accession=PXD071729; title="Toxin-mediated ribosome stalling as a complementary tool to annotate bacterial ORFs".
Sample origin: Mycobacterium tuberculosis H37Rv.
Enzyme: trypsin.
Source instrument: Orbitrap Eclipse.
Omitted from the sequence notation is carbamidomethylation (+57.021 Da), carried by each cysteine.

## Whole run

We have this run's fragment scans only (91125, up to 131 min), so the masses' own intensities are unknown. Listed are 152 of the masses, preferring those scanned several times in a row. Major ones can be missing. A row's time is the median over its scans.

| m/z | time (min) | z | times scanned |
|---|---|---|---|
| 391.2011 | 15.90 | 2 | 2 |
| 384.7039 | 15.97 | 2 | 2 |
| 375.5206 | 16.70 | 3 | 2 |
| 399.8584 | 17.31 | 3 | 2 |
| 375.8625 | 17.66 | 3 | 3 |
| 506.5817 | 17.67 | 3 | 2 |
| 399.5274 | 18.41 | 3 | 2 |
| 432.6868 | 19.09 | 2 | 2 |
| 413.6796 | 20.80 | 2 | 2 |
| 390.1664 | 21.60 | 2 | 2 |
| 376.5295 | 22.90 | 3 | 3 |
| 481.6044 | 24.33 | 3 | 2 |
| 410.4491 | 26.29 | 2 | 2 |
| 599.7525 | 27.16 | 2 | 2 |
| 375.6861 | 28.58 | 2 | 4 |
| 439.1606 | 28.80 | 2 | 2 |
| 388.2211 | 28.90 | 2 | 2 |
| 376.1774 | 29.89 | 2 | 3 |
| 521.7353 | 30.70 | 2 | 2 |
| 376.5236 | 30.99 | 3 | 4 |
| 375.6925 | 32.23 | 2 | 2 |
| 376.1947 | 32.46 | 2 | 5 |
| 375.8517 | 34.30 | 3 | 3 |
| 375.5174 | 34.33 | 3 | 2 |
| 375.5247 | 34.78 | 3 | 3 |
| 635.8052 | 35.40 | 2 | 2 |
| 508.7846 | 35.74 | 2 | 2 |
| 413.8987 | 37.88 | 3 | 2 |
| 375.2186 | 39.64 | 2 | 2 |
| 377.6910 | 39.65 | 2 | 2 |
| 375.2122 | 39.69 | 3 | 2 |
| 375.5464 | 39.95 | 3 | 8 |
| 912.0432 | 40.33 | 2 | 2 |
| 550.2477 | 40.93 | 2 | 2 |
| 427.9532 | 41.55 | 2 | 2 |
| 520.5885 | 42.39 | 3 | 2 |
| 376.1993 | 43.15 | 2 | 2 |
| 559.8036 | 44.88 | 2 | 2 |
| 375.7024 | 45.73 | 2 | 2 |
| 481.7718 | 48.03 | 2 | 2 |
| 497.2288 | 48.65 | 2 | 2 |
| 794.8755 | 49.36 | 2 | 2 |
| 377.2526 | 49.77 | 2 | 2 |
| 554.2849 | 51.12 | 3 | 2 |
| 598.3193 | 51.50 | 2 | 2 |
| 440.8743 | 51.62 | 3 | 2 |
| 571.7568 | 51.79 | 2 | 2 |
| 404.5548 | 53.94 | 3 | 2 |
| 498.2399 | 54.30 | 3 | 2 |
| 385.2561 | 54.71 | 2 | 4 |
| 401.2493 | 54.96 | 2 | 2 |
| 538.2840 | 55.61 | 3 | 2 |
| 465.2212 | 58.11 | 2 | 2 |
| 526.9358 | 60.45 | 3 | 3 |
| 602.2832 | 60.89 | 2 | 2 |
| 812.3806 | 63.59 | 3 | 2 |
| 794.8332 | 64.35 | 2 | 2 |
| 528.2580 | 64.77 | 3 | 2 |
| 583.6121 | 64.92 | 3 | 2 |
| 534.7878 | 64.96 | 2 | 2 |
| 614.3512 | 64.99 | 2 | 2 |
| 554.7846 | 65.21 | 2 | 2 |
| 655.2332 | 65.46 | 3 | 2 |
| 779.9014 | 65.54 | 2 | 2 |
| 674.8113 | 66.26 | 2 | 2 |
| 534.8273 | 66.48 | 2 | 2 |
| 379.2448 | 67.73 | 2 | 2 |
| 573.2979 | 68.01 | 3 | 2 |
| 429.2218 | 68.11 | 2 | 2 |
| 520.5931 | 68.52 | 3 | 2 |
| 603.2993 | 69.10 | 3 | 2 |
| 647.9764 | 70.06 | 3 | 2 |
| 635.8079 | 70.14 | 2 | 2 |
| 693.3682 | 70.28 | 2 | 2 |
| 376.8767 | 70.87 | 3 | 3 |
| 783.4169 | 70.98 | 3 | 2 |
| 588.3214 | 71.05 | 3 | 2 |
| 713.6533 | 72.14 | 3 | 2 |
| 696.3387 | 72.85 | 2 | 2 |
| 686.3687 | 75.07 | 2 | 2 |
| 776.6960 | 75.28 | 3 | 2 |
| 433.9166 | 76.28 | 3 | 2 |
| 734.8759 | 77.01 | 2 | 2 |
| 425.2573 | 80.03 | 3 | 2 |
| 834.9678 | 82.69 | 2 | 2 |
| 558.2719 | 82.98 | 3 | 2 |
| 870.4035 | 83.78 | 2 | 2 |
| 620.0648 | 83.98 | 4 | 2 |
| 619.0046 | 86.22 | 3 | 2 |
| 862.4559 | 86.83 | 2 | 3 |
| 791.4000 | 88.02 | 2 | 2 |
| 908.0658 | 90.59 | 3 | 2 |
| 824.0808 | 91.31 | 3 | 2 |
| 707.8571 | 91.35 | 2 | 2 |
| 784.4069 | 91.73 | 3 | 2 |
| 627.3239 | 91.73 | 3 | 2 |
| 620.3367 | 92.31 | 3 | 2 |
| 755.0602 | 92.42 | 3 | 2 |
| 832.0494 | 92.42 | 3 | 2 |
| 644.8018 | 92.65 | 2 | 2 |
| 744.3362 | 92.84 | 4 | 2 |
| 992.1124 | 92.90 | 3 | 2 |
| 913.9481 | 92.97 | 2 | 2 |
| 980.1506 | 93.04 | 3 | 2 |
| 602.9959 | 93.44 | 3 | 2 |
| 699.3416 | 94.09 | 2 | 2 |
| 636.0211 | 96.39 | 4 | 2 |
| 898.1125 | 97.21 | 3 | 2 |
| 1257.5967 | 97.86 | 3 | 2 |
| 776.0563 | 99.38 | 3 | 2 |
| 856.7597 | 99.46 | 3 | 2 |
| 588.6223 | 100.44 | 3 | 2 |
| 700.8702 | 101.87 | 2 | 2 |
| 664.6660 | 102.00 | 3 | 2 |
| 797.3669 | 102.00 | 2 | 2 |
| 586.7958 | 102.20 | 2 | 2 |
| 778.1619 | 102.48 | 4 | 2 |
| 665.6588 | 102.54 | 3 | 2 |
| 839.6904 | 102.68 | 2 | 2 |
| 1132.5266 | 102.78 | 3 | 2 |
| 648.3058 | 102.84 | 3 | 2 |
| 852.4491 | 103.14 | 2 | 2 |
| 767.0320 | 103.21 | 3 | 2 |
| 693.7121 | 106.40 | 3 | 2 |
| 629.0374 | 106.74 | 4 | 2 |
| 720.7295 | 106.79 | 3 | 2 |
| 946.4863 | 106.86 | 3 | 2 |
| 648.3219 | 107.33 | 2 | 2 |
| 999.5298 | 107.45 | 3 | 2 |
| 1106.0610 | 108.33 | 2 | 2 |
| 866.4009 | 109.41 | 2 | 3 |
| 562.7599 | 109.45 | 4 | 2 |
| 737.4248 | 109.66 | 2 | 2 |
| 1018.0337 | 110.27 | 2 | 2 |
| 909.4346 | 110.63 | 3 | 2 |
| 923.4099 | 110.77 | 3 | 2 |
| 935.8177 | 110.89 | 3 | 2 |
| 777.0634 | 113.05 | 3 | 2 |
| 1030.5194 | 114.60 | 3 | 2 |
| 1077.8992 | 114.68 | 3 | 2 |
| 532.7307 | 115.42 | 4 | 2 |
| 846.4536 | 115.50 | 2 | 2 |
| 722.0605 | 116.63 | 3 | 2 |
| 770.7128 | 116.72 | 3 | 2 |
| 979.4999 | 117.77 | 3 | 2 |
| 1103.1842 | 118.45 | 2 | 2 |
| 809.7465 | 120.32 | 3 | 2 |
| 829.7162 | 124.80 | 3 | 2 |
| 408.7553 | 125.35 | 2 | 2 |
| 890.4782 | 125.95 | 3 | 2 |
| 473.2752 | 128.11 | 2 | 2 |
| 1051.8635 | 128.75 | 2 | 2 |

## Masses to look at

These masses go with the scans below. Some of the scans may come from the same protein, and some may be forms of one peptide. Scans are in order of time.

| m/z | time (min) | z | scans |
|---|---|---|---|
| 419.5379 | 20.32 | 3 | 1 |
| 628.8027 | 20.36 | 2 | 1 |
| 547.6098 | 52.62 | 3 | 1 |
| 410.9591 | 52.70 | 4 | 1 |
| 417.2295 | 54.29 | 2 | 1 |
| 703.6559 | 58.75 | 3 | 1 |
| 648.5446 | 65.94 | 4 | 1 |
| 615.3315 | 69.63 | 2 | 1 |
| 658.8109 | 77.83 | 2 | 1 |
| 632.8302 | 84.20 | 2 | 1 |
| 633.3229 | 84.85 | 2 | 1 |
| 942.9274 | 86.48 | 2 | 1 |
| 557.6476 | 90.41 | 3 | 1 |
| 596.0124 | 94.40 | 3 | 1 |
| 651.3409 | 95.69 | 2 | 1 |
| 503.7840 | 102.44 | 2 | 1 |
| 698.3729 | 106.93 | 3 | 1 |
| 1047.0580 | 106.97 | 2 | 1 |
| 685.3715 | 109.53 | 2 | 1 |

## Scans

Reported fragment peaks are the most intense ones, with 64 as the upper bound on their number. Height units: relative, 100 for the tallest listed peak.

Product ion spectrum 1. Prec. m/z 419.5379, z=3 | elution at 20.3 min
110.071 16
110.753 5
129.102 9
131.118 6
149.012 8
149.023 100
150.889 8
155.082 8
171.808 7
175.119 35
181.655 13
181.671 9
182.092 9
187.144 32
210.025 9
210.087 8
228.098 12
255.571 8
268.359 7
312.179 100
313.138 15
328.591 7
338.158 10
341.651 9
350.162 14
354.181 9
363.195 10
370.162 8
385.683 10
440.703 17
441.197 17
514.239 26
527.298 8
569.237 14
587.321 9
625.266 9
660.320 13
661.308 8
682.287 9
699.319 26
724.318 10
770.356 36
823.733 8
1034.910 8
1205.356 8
Peptide call: GSTLQAGQSDHR
How sure: very likely
Source protein: NADH-quinone oxidoreductase subunit G (nuoG, P9WIV9)
Assigned peaks: {"y2": 312.179, "y7": 770.356, "y1": 175.119, "y6": 699.319, "y4": 514.239, "y8-H2O++": 440.703, "y8-NH3++": 441.197, "imm. H": 110.071, "y5-NH3++": 313.138, "y6++": 350.162, "b3-H2O": 228.098, "y7++": 385.683, "y5-NH3": 625.266, "y6-NH3++": 341.651, "y6-NH3": 682.287}

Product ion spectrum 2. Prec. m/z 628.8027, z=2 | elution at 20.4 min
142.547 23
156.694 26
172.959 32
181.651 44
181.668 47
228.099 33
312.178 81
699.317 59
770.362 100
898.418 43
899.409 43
The same neutral mass as scan 1, in a different charge state and at about the same time. The peaks in common include scan 1's y2, y6 and y7.
Peptide call: GSTLQAGQSDHR
How sure: very likely
Source protein: NADH-quinone oxidoreductase subunit G (nuoG, P9WIV9)
Assigned peaks: {"y7": 770.362, "y2": 312.178, "y6": 699.317, "y8": 898.418, "b3-H2O": 228.099}

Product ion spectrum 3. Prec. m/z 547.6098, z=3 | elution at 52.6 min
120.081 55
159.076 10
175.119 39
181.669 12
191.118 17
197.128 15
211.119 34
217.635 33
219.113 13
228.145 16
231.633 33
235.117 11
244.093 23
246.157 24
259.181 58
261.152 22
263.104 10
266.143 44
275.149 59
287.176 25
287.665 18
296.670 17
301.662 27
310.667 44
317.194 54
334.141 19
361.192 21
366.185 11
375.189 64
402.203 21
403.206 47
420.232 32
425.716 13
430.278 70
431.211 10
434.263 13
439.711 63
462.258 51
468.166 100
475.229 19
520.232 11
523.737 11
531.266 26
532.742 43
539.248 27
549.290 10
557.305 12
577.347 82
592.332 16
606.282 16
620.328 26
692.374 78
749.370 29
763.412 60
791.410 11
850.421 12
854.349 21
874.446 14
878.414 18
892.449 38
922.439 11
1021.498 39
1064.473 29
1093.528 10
Peptide call: ARPHSAEEADFLAAR
How sure: near certain
Source protein: NADH-quinone oxidoreductase subunit G (nuoG, P9WIV9)
Assigned peaks: {"y5": 577.347, "y6": 692.374, "y4": 430.278, "b7++": 375.189, "b8++": 439.711, "y7": 763.412, "b5++": 275.149, "imm. F": 120.081, "y3": 317.194, "b4": 462.258, "b6++": 310.667, "b5-H2O++": 266.143, "b10++": 532.742, "y1": 175.119, "y9": 1021.498, "y8": 892.449, "b2-NH3": 211.119, "b4++": 231.633, "b7": 749.370, "b10": 1064.473, "b6-H2O++": 301.662, "b6": 620.328, "y2": 246.157, "int ADF": 334.141, "b9++": 475.229, "b8": 878.414, "b2": 228.145, "b11++": 606.282, "a6": 592.332, "y8-H2O": 874.446, "a4": 434.263, "a8": 850.421, "b10-H2O++": 523.737, "b7-H2O++": 366.185, "int DF": 263.104, "b5": 549.290, "int SA": 159.076}

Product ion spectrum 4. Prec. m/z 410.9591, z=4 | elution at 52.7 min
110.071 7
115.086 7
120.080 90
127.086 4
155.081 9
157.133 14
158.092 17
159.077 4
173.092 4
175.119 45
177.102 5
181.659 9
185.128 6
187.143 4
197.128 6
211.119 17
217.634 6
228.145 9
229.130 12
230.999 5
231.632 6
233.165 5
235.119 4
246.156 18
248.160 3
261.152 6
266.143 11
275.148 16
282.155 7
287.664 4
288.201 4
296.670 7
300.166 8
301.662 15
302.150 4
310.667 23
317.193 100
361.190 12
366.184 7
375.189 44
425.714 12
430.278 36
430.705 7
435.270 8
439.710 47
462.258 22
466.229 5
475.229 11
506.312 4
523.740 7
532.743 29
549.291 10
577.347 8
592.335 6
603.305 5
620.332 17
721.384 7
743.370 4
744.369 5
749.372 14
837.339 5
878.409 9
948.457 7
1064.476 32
The same neutral mass as scan 3, in a different charge state and at about the same time. Shared peaks include that scan's b9++, b10, b10++, y1, y2, y3, y4 and y5.
Peptide call: ARPHSAEEADFLAAR
How sure: near certain
Source protein: NADH-quinone oxidoreductase subunit G (nuoG, P9WIV9)
Assigned peaks: {"y3": 317.193, "imm. F": 120.080, "b8++": 439.710, "y1": 175.119, "b7++": 375.189, "y4": 430.278, "b10": 1064.476, "b10++": 532.743, "b6++": 310.667, "b4": 462.258, "y2": 246.156, "b6": 620.332, "b2-NH3": 211.119, "y1-NH3": 158.092, "b5++": 275.148, "b6-H2O++": 301.662, "b7": 749.372, "int LA-CO": 157.133, "y2-NH3": 229.130, "b5-H2O++": 266.143, "b9++": 475.229, "b5": 549.291, "b2": 228.145, "b8": 878.409, "y5": 577.347, "y3-NH3": 300.166, "b10-H2O++": 523.740, "imm. H": 110.071, "b8-H2O++": 430.705, "b7-H2O++": 366.184, "b4++": 231.632, "a6": 592.335, "int LA": 185.128, "b6-NH3": 603.305, "b9-H2O++": 466.229, "int PH": 235.119, "int SA": 159.077, "b6-NH3++": 302.150}

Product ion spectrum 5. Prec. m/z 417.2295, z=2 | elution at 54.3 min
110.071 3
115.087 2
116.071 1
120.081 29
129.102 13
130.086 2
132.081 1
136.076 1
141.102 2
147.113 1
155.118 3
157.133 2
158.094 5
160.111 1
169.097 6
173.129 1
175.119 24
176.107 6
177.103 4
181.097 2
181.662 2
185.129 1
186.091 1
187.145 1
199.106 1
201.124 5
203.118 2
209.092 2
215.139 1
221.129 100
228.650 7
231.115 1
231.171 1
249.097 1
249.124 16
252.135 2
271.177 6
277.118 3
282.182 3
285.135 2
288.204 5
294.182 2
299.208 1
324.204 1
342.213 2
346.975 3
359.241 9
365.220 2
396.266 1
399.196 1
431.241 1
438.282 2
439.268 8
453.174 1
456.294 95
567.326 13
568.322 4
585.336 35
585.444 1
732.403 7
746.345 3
Peptide call: TFEPALR
How sure: near certain
Source protein: NADH-quinone oxidoreductase subunit G (nuoG, P9WIV9)
Assigned peaks: {"a2": 221.129, "y4": 456.294, "y5": 585.336, "imm. F": 120.081, "y1": 175.119, "b2": 249.124, "y5-H2O": 567.326, "y3": 359.241, "y4-NH3": 439.268, "y6": 732.403, "y4++": 228.650, "int PA": 169.097, "y2-NH3": 271.177, "y1-NH3": 158.094, "y2": 288.204, "int FE": 277.118, "int PAL": 282.182, "int AL-CO": 157.133, "y3-NH3": 342.213, "int PA-CO": 141.102, "y4-H2O": 438.282, "b2-H2O": 231.115, "int AL": 185.129}

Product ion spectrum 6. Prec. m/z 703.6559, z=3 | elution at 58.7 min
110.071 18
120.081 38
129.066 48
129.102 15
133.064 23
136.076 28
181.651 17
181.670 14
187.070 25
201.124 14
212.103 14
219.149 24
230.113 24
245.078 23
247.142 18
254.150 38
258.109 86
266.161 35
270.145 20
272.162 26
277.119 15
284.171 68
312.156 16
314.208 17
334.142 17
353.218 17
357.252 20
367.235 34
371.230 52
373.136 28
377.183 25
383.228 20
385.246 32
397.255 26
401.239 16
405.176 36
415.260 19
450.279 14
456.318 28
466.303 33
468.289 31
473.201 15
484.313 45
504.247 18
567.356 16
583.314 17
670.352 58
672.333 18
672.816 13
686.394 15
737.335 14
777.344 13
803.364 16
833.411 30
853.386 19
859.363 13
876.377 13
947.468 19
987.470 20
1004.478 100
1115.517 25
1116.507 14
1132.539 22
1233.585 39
Peptide call: AGEFVDEQTQGNYSDAIHK
How sure: near certain
Source protein: Antitoxin Rv0909 (Rv0909, P9WJ07)
Assigned peaks: {"y9": 1004.478, "b3": 258.109, "y2": 284.171, "y6": 670.352, "b2": 129.066, "y11": 1233.585, "imm. F": 120.081, "b4": 405.176, "y2-H2O": 266.161, "y4": 468.289, "y7": 833.411, "int DEQ": 373.136, "imm. Y": 136.076, "y3": 397.255, "y10-NH3": 1115.517, "int GE": 187.070, "a4": 377.183, "a3": 230.113, "int FV-CO": 219.149, "int DE": 245.078, "y10": 1132.539, "y8": 947.468, "imm. H": 110.071, "int FV": 247.142, "b5": 504.247, "y5": 583.314, "int GEF": 334.142, "y14++": 803.364, "y1-H2O": 129.102, "int EF": 277.119, "y4-H2O": 450.279, "y13-NH3++": 737.335, "b8": 876.377, "y12-NH3++": 672.816}

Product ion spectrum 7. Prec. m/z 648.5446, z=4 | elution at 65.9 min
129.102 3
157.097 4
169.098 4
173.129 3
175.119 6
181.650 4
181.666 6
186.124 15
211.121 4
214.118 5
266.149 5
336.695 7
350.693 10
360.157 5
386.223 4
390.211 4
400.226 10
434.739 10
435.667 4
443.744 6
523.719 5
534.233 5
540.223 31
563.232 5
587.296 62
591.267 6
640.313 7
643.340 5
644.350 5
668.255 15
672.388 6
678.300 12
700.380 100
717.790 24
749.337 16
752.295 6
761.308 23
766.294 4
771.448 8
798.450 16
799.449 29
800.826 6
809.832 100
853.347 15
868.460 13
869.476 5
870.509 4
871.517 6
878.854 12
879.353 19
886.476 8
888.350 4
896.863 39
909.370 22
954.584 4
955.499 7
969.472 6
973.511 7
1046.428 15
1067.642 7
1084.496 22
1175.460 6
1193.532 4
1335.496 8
Peptide call: ARPFDLVSSPSVCEHCASGCAQR
How sure: near certain
Source protein: NADH-quinone oxidoreductase subunit G (nuoG, P9WIV9)
Assigned peaks: {"b6": 700.380, "y14++": 809.832, "b5": 587.296, "y16++": 896.863, "y14+++": 540.223, "b7": 799.449, "y12++": 717.790, "y13++": 761.308, "y8": 909.370, "y7": 749.337, "y9": 1046.428, "y11++": 668.255, "y15++": 853.347, "b8-H2O": 868.460, "y6": 678.300, "b6++": 350.693, "b8-H2O++": 434.739, "b7++": 400.226, "y11": 1335.496, "b8": 886.476, "a7": 771.448, "b9-H2O": 955.499, "b9": 973.511, "y5": 591.267, "a6": 672.388, "y10": 1175.460, "y1": 175.119, "b8++": 443.744, "y14-H2O++": 800.826, "y13-H2O++": 752.295, "y9++": 523.719, "int PFD": 360.157, "y16-NH3++": 888.350, "b2-NH3": 211.121}

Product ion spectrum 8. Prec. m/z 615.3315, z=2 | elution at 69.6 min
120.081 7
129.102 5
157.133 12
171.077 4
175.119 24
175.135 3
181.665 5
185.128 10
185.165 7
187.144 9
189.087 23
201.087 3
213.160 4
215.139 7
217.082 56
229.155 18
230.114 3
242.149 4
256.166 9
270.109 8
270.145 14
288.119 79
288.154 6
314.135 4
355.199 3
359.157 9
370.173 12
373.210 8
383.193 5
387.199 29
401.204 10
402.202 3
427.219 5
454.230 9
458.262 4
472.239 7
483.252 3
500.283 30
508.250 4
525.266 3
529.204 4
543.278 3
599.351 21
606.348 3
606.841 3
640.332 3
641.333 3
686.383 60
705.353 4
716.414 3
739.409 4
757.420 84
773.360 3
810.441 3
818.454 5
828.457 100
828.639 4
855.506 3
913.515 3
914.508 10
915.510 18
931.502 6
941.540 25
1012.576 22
Peptide call: SEALAASVLPDR with an M+1 precursor
How sure: very likely
Source protein: Small ribosomal subunit protein uS5 (rpsE, P9WH33)
Assigned peaks: {"y8": 828.457, "y7": 757.420, "b3": 288.119, "y6": 686.383, "b2": 217.082, "y4": 500.283, "y3": 387.199, "y9": 941.540, "y1": 175.119, "a2": 189.087, "y10": 1012.576, "y5": 599.351, "y3-NH3": 370.173, "int AL-CO": 157.133, "b4": 401.204, "int AL": 185.128, "b5-H2O": 454.230, "int ALA": 256.166, "a4": 373.210, "b3-H2O": 270.109, "b5": 472.239, "int VL-CO": 185.165, "b4-H2O": 383.193, "y7-H2O": 739.409, "int VL": 213.160, "b6-H2O": 525.266, "int AAS": 230.114, "y4-NH3": 483.252, "b6": 543.278, "y8-H2O": 810.441, "int EA": 201.087}

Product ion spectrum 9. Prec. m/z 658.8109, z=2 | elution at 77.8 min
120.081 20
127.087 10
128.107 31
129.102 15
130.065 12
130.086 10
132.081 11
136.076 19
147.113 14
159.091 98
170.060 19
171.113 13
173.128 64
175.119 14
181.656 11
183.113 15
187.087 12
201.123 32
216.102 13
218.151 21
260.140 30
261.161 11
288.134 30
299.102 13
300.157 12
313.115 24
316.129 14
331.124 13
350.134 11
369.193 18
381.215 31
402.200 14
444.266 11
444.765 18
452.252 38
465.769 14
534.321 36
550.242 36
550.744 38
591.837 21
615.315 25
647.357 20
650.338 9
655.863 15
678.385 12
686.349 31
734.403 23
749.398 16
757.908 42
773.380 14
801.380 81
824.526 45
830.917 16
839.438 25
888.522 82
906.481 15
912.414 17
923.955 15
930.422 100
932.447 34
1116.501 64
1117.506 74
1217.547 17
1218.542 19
Peptide call: VTWEDAYAYAK
How sure: near certain
Source protein: NADH-quinone oxidoreductase subunit G (nuoG, P9WIV9)
Assigned peaks: {"y8": 930.422, "imm. W": 159.091, "y7": 801.380, "y9 isotope": 1117.506, "y9": 1116.501, "a2": 173.128, "y9-NH3++ isotope": 550.744, "y4": 452.252, "y9-NH3++": 550.242, "b2": 201.123, "y6": 686.349, "y3": 381.215, "int TW-CO": 260.140, "int TW": 288.134, "y5": 615.315, "y2": 218.151, "imm. Y": 136.076, "y10 isotope": 1218.542, "b3-H2O": 369.193, "y8-H2O": 912.414, "y10": 1217.547, "b2-H2O": 183.113, "y1-H2O": 129.102, "int WE": 316.129, "y1": 147.113, "int DAY": 350.134, "y1-NH3": 130.086}

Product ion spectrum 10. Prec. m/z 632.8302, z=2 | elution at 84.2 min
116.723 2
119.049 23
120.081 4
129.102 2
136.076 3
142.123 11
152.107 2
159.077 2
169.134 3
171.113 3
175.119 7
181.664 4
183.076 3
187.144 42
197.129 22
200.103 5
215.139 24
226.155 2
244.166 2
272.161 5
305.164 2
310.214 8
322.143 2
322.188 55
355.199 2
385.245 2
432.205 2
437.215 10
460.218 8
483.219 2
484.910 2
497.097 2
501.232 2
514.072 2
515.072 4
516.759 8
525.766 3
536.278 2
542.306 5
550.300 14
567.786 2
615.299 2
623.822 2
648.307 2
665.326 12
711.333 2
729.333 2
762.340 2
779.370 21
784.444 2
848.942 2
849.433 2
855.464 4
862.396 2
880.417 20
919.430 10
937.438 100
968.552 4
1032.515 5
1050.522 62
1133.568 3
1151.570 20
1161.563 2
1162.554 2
Peptide call: ITLGTNDIDFR
How sure: near certain
Source protein: NADH-quinone oxidoreductase subunit G (nuoG, P9WIV9)
Assigned peaks: {"y8": 937.438, "y9": 1050.522, "y2": 322.188, "a2": 187.144, "b2": 215.139, "b2-H2O": 197.129, "y6": 779.370, "y7": 880.417, "y10": 1151.570, "y4": 550.300, "y5": 665.326, "y3": 437.215, "y8-H2O": 919.430, "y8-H2O++": 460.218, "y9-H2O++": 516.759, "b3-H2O": 310.214, "y1": 175.119, "y9-H2O": 1032.515, "int TLG": 272.161, "imm. F": 120.081, "y9++": 525.766, "y10-H2O": 1133.568, "int LG": 171.113, "precursor-H2O++": 623.822, "y6-NH3": 762.340, "y2-NH3": 305.164, "b4": 385.245, "int GT": 159.077}

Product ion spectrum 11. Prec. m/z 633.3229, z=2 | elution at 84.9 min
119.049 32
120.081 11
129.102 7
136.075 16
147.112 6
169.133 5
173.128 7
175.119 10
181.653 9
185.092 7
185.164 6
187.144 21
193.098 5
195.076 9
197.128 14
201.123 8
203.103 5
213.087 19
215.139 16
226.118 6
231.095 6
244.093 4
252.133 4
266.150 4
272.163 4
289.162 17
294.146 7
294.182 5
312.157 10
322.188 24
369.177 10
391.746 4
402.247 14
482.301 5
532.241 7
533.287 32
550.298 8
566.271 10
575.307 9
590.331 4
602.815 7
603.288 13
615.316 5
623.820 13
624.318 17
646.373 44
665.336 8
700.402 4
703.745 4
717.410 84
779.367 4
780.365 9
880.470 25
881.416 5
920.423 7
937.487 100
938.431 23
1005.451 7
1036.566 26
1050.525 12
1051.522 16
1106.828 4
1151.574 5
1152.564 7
Relative to scan 10, the neutral mass is about 0.99 Da heavier. The peaks in common include scan 10's b2, y1, y2, y4 and y5. Shifted by that mass: that scan's y6 to 780.365, y7 to 881.416, y8 to 938.431, y9 to 1051.522, y10 to 1152.564.
Peptide call: ITLGTN[Deamidated]DIDFR
How sure: near certain
Source protein: NADH-quinone oxidoreductase subunit G (nuoG, P9WIV9)
Assigned peaks: {"y4-NH3": 533.287, "y2": 322.188, "y8": 938.431, "a2": 187.144, "precursor-H2O++": 624.318, "b2": 215.139, "y9": 1051.522, "b2-H2O": 197.128, "imm. F": 120.081, "y1": 175.119, "y6": 780.365, "y5": 665.336, "y4": 550.298, "y10": 1152.564, "y8-H2O": 920.423, "y7": 881.416, "int TLG": 272.163}

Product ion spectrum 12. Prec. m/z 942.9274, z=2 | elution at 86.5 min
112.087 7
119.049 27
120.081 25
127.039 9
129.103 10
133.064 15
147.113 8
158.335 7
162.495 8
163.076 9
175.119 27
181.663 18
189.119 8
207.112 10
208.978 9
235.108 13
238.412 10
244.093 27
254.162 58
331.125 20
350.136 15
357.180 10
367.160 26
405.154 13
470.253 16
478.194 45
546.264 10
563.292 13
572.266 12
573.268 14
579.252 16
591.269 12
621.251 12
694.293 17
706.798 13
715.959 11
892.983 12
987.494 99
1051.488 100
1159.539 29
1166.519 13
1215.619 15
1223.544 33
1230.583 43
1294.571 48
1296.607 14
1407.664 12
Peptide call: FSDQIAGDPFIDM[Oxidation]QER
How sure: near certain
Source protein: NADH-quinone oxidoreductase subunit G (nuoG, P9WIV9)
Assigned peaks: {"y8": 1051.488, "y8-CH4SO": 987.494, "y11": 1294.571, "b4": 478.194, "y11-CH4SO": 1230.583, "y10": 1223.544, "y10-CH4SO": 1159.539, "y1": 175.119, "int DQ": 244.093, "imm. F": 120.081, "int SDQ": 331.125, "y5": 694.293, "y4": 579.252, "b3": 350.136, "b5-H2O": 573.268, "y9": 1166.519, "b2": 235.108, "b5": 591.269, "y12": 1407.664, "a2": 207.112, "int DQI": 357.180, "imm. R-NH3": 112.087}

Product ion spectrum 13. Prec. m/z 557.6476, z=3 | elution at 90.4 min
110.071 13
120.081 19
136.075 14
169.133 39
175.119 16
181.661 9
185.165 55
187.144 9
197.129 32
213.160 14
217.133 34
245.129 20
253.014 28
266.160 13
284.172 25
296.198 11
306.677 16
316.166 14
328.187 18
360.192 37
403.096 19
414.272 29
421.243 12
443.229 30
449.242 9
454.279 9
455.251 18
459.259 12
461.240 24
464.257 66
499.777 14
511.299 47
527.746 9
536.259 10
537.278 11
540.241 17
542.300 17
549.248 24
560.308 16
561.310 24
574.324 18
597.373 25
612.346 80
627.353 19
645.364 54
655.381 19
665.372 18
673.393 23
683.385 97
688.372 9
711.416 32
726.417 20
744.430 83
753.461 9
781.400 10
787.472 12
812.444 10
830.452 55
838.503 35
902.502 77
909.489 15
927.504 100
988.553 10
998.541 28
Peptide call: VPVYTIAPFATGGLHK
How sure: near certain
Source protein: NADH-quinone oxidoreductase subunit G (nuoG, P9WIV9)
Assigned peaks: {"y9": 927.504, "y7": 683.385, "b7": 744.430, "y6": 612.346, "y9++": 464.257, "y8": 830.452, "int PVYTIA": 645.364, "y5": 511.299, "a2": 169.133, "int PVY": 360.192, "int PF-CO": 217.133, "b2": 197.129, "y10": 998.541, "y2": 284.172, "int PVYT": 461.240, "b6": 673.393, "b7-H2O": 726.417, "int PF": 245.129, "imm. F": 120.081, "b6-H2O": 655.381, "y7-H2O": 665.372, "int PVYTI": 574.324, "y9-H2O++": 455.251, "b5-H2O": 542.300, "y6++": 306.677, "b5": 560.308, "y9-H2O": 909.489, "imm. Y": 136.075, "int APF": 316.166, "y10++": 499.777, "imm. H": 110.071, "y2-H2O": 266.160, "b4": 459.259, "b3": 296.198, "y8-H2O": 812.444, "b9": 988.553, "int YTIA": 449.242, "y4": 454.279, "y13++": 688.372}
Apparently also in the isolation window: VIDLIM[Oxidation]PIGK, charge 2, m/z 557.83; its peaks: b2 213.160, b3 328.187, y4 414.272, y5 561.310, y7 787.472, y8 902.502

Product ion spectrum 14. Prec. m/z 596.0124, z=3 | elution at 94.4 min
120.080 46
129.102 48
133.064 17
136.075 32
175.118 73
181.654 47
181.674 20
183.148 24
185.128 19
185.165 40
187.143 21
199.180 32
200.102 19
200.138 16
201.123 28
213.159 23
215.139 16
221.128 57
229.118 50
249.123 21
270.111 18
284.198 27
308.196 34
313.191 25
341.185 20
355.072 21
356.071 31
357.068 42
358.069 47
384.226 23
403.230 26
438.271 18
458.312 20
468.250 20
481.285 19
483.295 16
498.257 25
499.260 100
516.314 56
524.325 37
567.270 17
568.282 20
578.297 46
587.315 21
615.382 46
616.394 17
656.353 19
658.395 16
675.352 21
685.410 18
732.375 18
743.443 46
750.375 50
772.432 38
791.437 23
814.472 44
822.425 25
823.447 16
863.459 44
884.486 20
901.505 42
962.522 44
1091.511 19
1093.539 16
Peptide call: TFAKPINISAQVLLDR
How sure: near certain
Source protein: NADH-quinone oxidoreductase subunit G (nuoG, P9WIV9)
Assigned peaks: {"y1": 175.118, "a2": 221.128, "y4": 516.314, "imm. F": 120.080, "y5": 615.382, "y6": 743.443, "y7": 814.472, "y8": 901.505, "b7": 772.432, "y5++": 308.196, "y3": 403.230, "b2": 249.123, "y8-NH3": 884.486, "int PINI": 438.271, "b6": 658.395}

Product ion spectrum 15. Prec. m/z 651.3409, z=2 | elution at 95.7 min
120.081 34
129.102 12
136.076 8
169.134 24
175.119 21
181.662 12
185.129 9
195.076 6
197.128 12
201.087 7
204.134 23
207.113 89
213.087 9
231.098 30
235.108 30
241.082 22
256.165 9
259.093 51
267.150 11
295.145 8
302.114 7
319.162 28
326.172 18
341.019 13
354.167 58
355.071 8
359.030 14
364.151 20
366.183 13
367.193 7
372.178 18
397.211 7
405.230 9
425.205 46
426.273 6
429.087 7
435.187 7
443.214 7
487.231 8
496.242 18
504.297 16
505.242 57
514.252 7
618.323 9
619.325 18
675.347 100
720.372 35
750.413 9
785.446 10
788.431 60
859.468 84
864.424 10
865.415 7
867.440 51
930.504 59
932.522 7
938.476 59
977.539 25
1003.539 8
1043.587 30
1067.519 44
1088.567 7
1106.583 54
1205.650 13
Peptide call: EELAALGIWDGK
How sure: near certain
Source protein: NADH-quinone oxidoreductase subunit G (nuoG, P9WIV9)
Assigned peaks: {"y6": 675.347, "y8": 859.468, "y7": 788.431, "y9": 930.504, "b3-H2O": 354.167, "y4": 505.242, "b2": 259.093, "b4-H2O": 425.205, "y10": 1043.587, "a2": 231.098, "y3": 319.162, "y2": 204.134, "b2-H2O": 241.082, "b5-H2O": 496.242, "b3": 372.178, "y1-H2O": 129.102, "y5": 618.323, "int LAA": 256.165, "int LA": 185.129, "y4-H2O": 487.231, "b4": 443.214, "int WD": 302.114, "b5": 514.252}
Apparently also in the isolation window: SFEAFTDVVMR, charge 2, m/z 651.31; its peaks: y1 175.119, b2 235.108, b3 364.151, y3 405.230, b4 435.187, y4 504.297, y5 619.325, y6 720.372, y7 867.440, y8 938.476, y9 1067.519

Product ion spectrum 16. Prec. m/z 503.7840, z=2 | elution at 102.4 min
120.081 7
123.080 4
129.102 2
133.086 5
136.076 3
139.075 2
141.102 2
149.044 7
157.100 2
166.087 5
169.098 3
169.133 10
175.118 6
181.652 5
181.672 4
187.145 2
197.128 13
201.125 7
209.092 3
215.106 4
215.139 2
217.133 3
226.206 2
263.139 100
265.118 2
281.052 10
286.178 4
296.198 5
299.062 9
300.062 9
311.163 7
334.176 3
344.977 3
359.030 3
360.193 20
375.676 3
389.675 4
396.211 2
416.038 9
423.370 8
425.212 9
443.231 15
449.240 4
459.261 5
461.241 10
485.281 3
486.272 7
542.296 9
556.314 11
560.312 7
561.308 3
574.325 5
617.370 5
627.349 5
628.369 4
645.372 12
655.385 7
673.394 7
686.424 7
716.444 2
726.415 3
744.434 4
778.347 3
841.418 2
Compared with scan 13, the neutral mass is about 664.37 Da lighter. Shared peaks include that scan's b2, b3, b4, b5, b6 and b7. Moved by the same mass: scan 13's y8 to 166.087 (y1 here), y9 to 263.139 (y2 here), y10 to 334.176 (y3 here).
Peptide call: VPVYTIAPF
How sure: near certain
Source protein: NADH-quinone oxidoreductase subunit G (nuoG, P9WIV9)
Assigned peaks: {"y2": 263.139, "int PVY": 360.193, "b2": 197.128, "a2": 169.133, "int PVYT": 461.241, "b5-H2O": 542.296, "b6": 673.394, "b6-H2O": 655.385, "imm. F": 120.081, "b5": 560.312, "b4": 459.261, "y1": 166.087, "b3": 296.198, "int PVYTI": 574.325, "b7": 744.434, "int YTIA": 449.240, "int TIA": 286.178, "y3": 334.176, "b7-H2O": 726.415, "imm. Y": 136.076, "int AP": 169.098, "int YT": 265.118, "int AP-CO": 141.102, "int TI-CO": 187.145, "int TI": 215.139}

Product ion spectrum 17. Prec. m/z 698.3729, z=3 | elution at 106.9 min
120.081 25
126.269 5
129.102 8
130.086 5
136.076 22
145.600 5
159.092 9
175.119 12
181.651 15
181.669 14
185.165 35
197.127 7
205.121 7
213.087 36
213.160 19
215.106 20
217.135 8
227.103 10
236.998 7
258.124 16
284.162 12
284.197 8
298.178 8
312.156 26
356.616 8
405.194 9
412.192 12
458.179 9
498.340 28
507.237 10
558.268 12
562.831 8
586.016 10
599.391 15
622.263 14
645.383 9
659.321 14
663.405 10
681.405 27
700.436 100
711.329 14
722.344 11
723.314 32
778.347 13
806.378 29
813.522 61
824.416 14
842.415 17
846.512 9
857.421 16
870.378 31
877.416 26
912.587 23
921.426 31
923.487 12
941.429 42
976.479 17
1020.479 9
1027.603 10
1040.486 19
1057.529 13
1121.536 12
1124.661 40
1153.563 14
Peptide call: WAFTYATQPDVITTPLIR
How sure: near certain
Source protein: NADH-quinone oxidoreductase subunit G (nuoG, P9WIV9)
Assigned peaks: {"y6": 700.436, "y7": 813.522, "y10": 1124.661, "y4": 498.340, "int PDV": 312.156, "imm. F": 120.081, "y8": 912.587, "imm. Y": 136.076, "b2": 258.124, "y5": 599.391, "y1": 175.119, "b6-H2O": 722.344, "y9": 1027.603, "imm. W": 159.092, "b3": 405.194, "y10++": 562.831}
Apparently also in the isolation window: LVAAGDVDTVIVAFTDM[Oxidation]QGR, charge 3, m/z 698.69; its peaks: b2 213.160, b3 284.197, y4 507.237, y5 622.263, y6 723.314, y7 870.378, y9 1040.486, y10 1153.563

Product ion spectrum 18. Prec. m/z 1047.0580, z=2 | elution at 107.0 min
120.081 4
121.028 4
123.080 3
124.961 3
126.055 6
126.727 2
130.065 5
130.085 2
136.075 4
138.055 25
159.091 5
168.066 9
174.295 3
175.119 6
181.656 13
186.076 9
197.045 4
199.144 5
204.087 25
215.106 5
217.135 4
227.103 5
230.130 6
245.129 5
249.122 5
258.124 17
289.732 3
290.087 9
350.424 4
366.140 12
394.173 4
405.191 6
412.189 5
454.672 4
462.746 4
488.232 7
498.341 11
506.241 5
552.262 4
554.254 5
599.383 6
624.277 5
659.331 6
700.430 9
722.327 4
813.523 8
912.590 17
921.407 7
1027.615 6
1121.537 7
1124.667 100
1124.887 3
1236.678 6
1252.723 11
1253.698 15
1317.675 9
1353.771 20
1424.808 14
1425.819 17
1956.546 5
The same neutral mass as scan 17, at another charge and at about the same time. Recurring here: scan 17's y1, y4, y5, y6, y7, y8, y9 and y10.
Peptide call: WAFTYATQPDVITTPLIR
How sure: near certain
Source protein: NADH-quinone oxidoreductase subunit G (nuoG, P9WIV9)
Assigned peaks: {"y10": 1124.667, "y12": 1353.771, "y8": 912.590, "b2": 258.124, "y13 isotope": 1425.819, "y13": 1424.808, "y4": 498.341, "y11": 1252.723, "y6": 700.430, "y7": 813.523, "b4-H2O": 488.232, "b3": 405.191, "y9": 1027.615, "a2": 230.130, "y1": 175.119, "y5": 599.383, "imm. W": 159.091, "int FT": 249.122, "int FTY": 412.189, "b4": 506.241, "b6-H2O": 722.327, "int FTY-H2O": 394.173, "imm. Y": 136.075, "imm. F": 120.081}

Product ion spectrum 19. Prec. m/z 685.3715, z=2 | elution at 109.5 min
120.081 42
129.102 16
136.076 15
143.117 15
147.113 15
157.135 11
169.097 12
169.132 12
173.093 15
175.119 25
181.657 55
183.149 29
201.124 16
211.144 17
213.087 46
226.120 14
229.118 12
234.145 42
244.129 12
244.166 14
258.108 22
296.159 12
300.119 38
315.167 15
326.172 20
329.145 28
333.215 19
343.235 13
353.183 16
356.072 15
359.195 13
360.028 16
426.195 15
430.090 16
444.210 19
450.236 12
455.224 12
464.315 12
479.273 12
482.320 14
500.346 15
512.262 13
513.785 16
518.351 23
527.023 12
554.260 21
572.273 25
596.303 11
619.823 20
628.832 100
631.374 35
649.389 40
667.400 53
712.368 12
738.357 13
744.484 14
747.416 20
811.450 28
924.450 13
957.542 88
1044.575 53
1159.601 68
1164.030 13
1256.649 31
Peptide call: LPDSPLDWLVSK
How sure: near certain
Source protein: Serine protease inhibitor Rv3364c (Rv3364c, O50393)
Assigned peaks: {"y11++": 628.832, "y8": 957.542, "y10": 1159.601, "y9": 1044.575, "y2": 234.145, "int PDS": 300.119, "y11": 1256.649, "a2": 183.149, "y6": 747.416, "b3": 326.172, "y11-H2O++": 619.823, "y3": 333.215, "b2": 211.144, "y1-H2O": 129.102, "y9-H2O++": 513.785, "y1": 147.113, "b7": 738.357, "b8": 924.450, "y8++": 479.273}

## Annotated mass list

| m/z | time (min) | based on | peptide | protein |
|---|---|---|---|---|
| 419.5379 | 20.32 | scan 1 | GSTLQAGQSDHR | nuoG |
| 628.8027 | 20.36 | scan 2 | GSTLQAGQSDHR | nuoG |
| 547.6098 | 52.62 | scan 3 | ARPHSAEEADFLAAR | nuoG |
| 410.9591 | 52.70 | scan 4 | ARPHSAEEADFLAAR | nuoG |
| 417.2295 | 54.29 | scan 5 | TFEPALR | nuoG |
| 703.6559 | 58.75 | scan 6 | AGEFVDEQTQGNYSDAIHK | Rv0909 |
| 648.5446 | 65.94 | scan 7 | ARPFDLVSSPSVCEHCASGCAQR | nuoG |
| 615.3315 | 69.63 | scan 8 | SEALAASVLPDR with an M+1 precursor | rpsE |
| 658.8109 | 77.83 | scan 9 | VTWEDAYAYAK | nuoG |
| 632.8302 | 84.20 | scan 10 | ITLGTNDIDFR | nuoG |
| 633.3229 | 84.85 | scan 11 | ITLGTN[Deamidated]DIDFR | nuoG |
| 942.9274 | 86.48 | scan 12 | FSDQIAGDPFIDM[Oxidation]QER | nuoG |
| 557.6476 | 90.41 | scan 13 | VPVYTIAPFATGGLHK | nuoG |
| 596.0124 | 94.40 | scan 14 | TFAKPINISAQVLLDR | nuoG |
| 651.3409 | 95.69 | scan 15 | EELAALGIWDGK | nuoG |
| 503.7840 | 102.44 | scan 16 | VPVYTIAPF | nuoG |
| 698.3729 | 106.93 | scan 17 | WAFTYATQPDVITTPLIR | nuoG |
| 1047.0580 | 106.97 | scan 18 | WAFTYATQPDVITTPLIR | nuoG |
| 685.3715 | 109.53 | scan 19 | LPDSPLDWLVSK | Rv3364c |

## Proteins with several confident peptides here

- Scans 1, 2, 3, 4, 5, 7, 9, 10, 11, 12, 13, 14, 15, 16, 17 and 18: 12 peptides of NADH-quinone oxidoreductase subunit G (nuoG, P9WIV9). These scans cover residues 146-161, 173-188, 228-250, 280-297, 337-347, 351-376, 422-437, 634-652 and 675-686 of its 806 residues.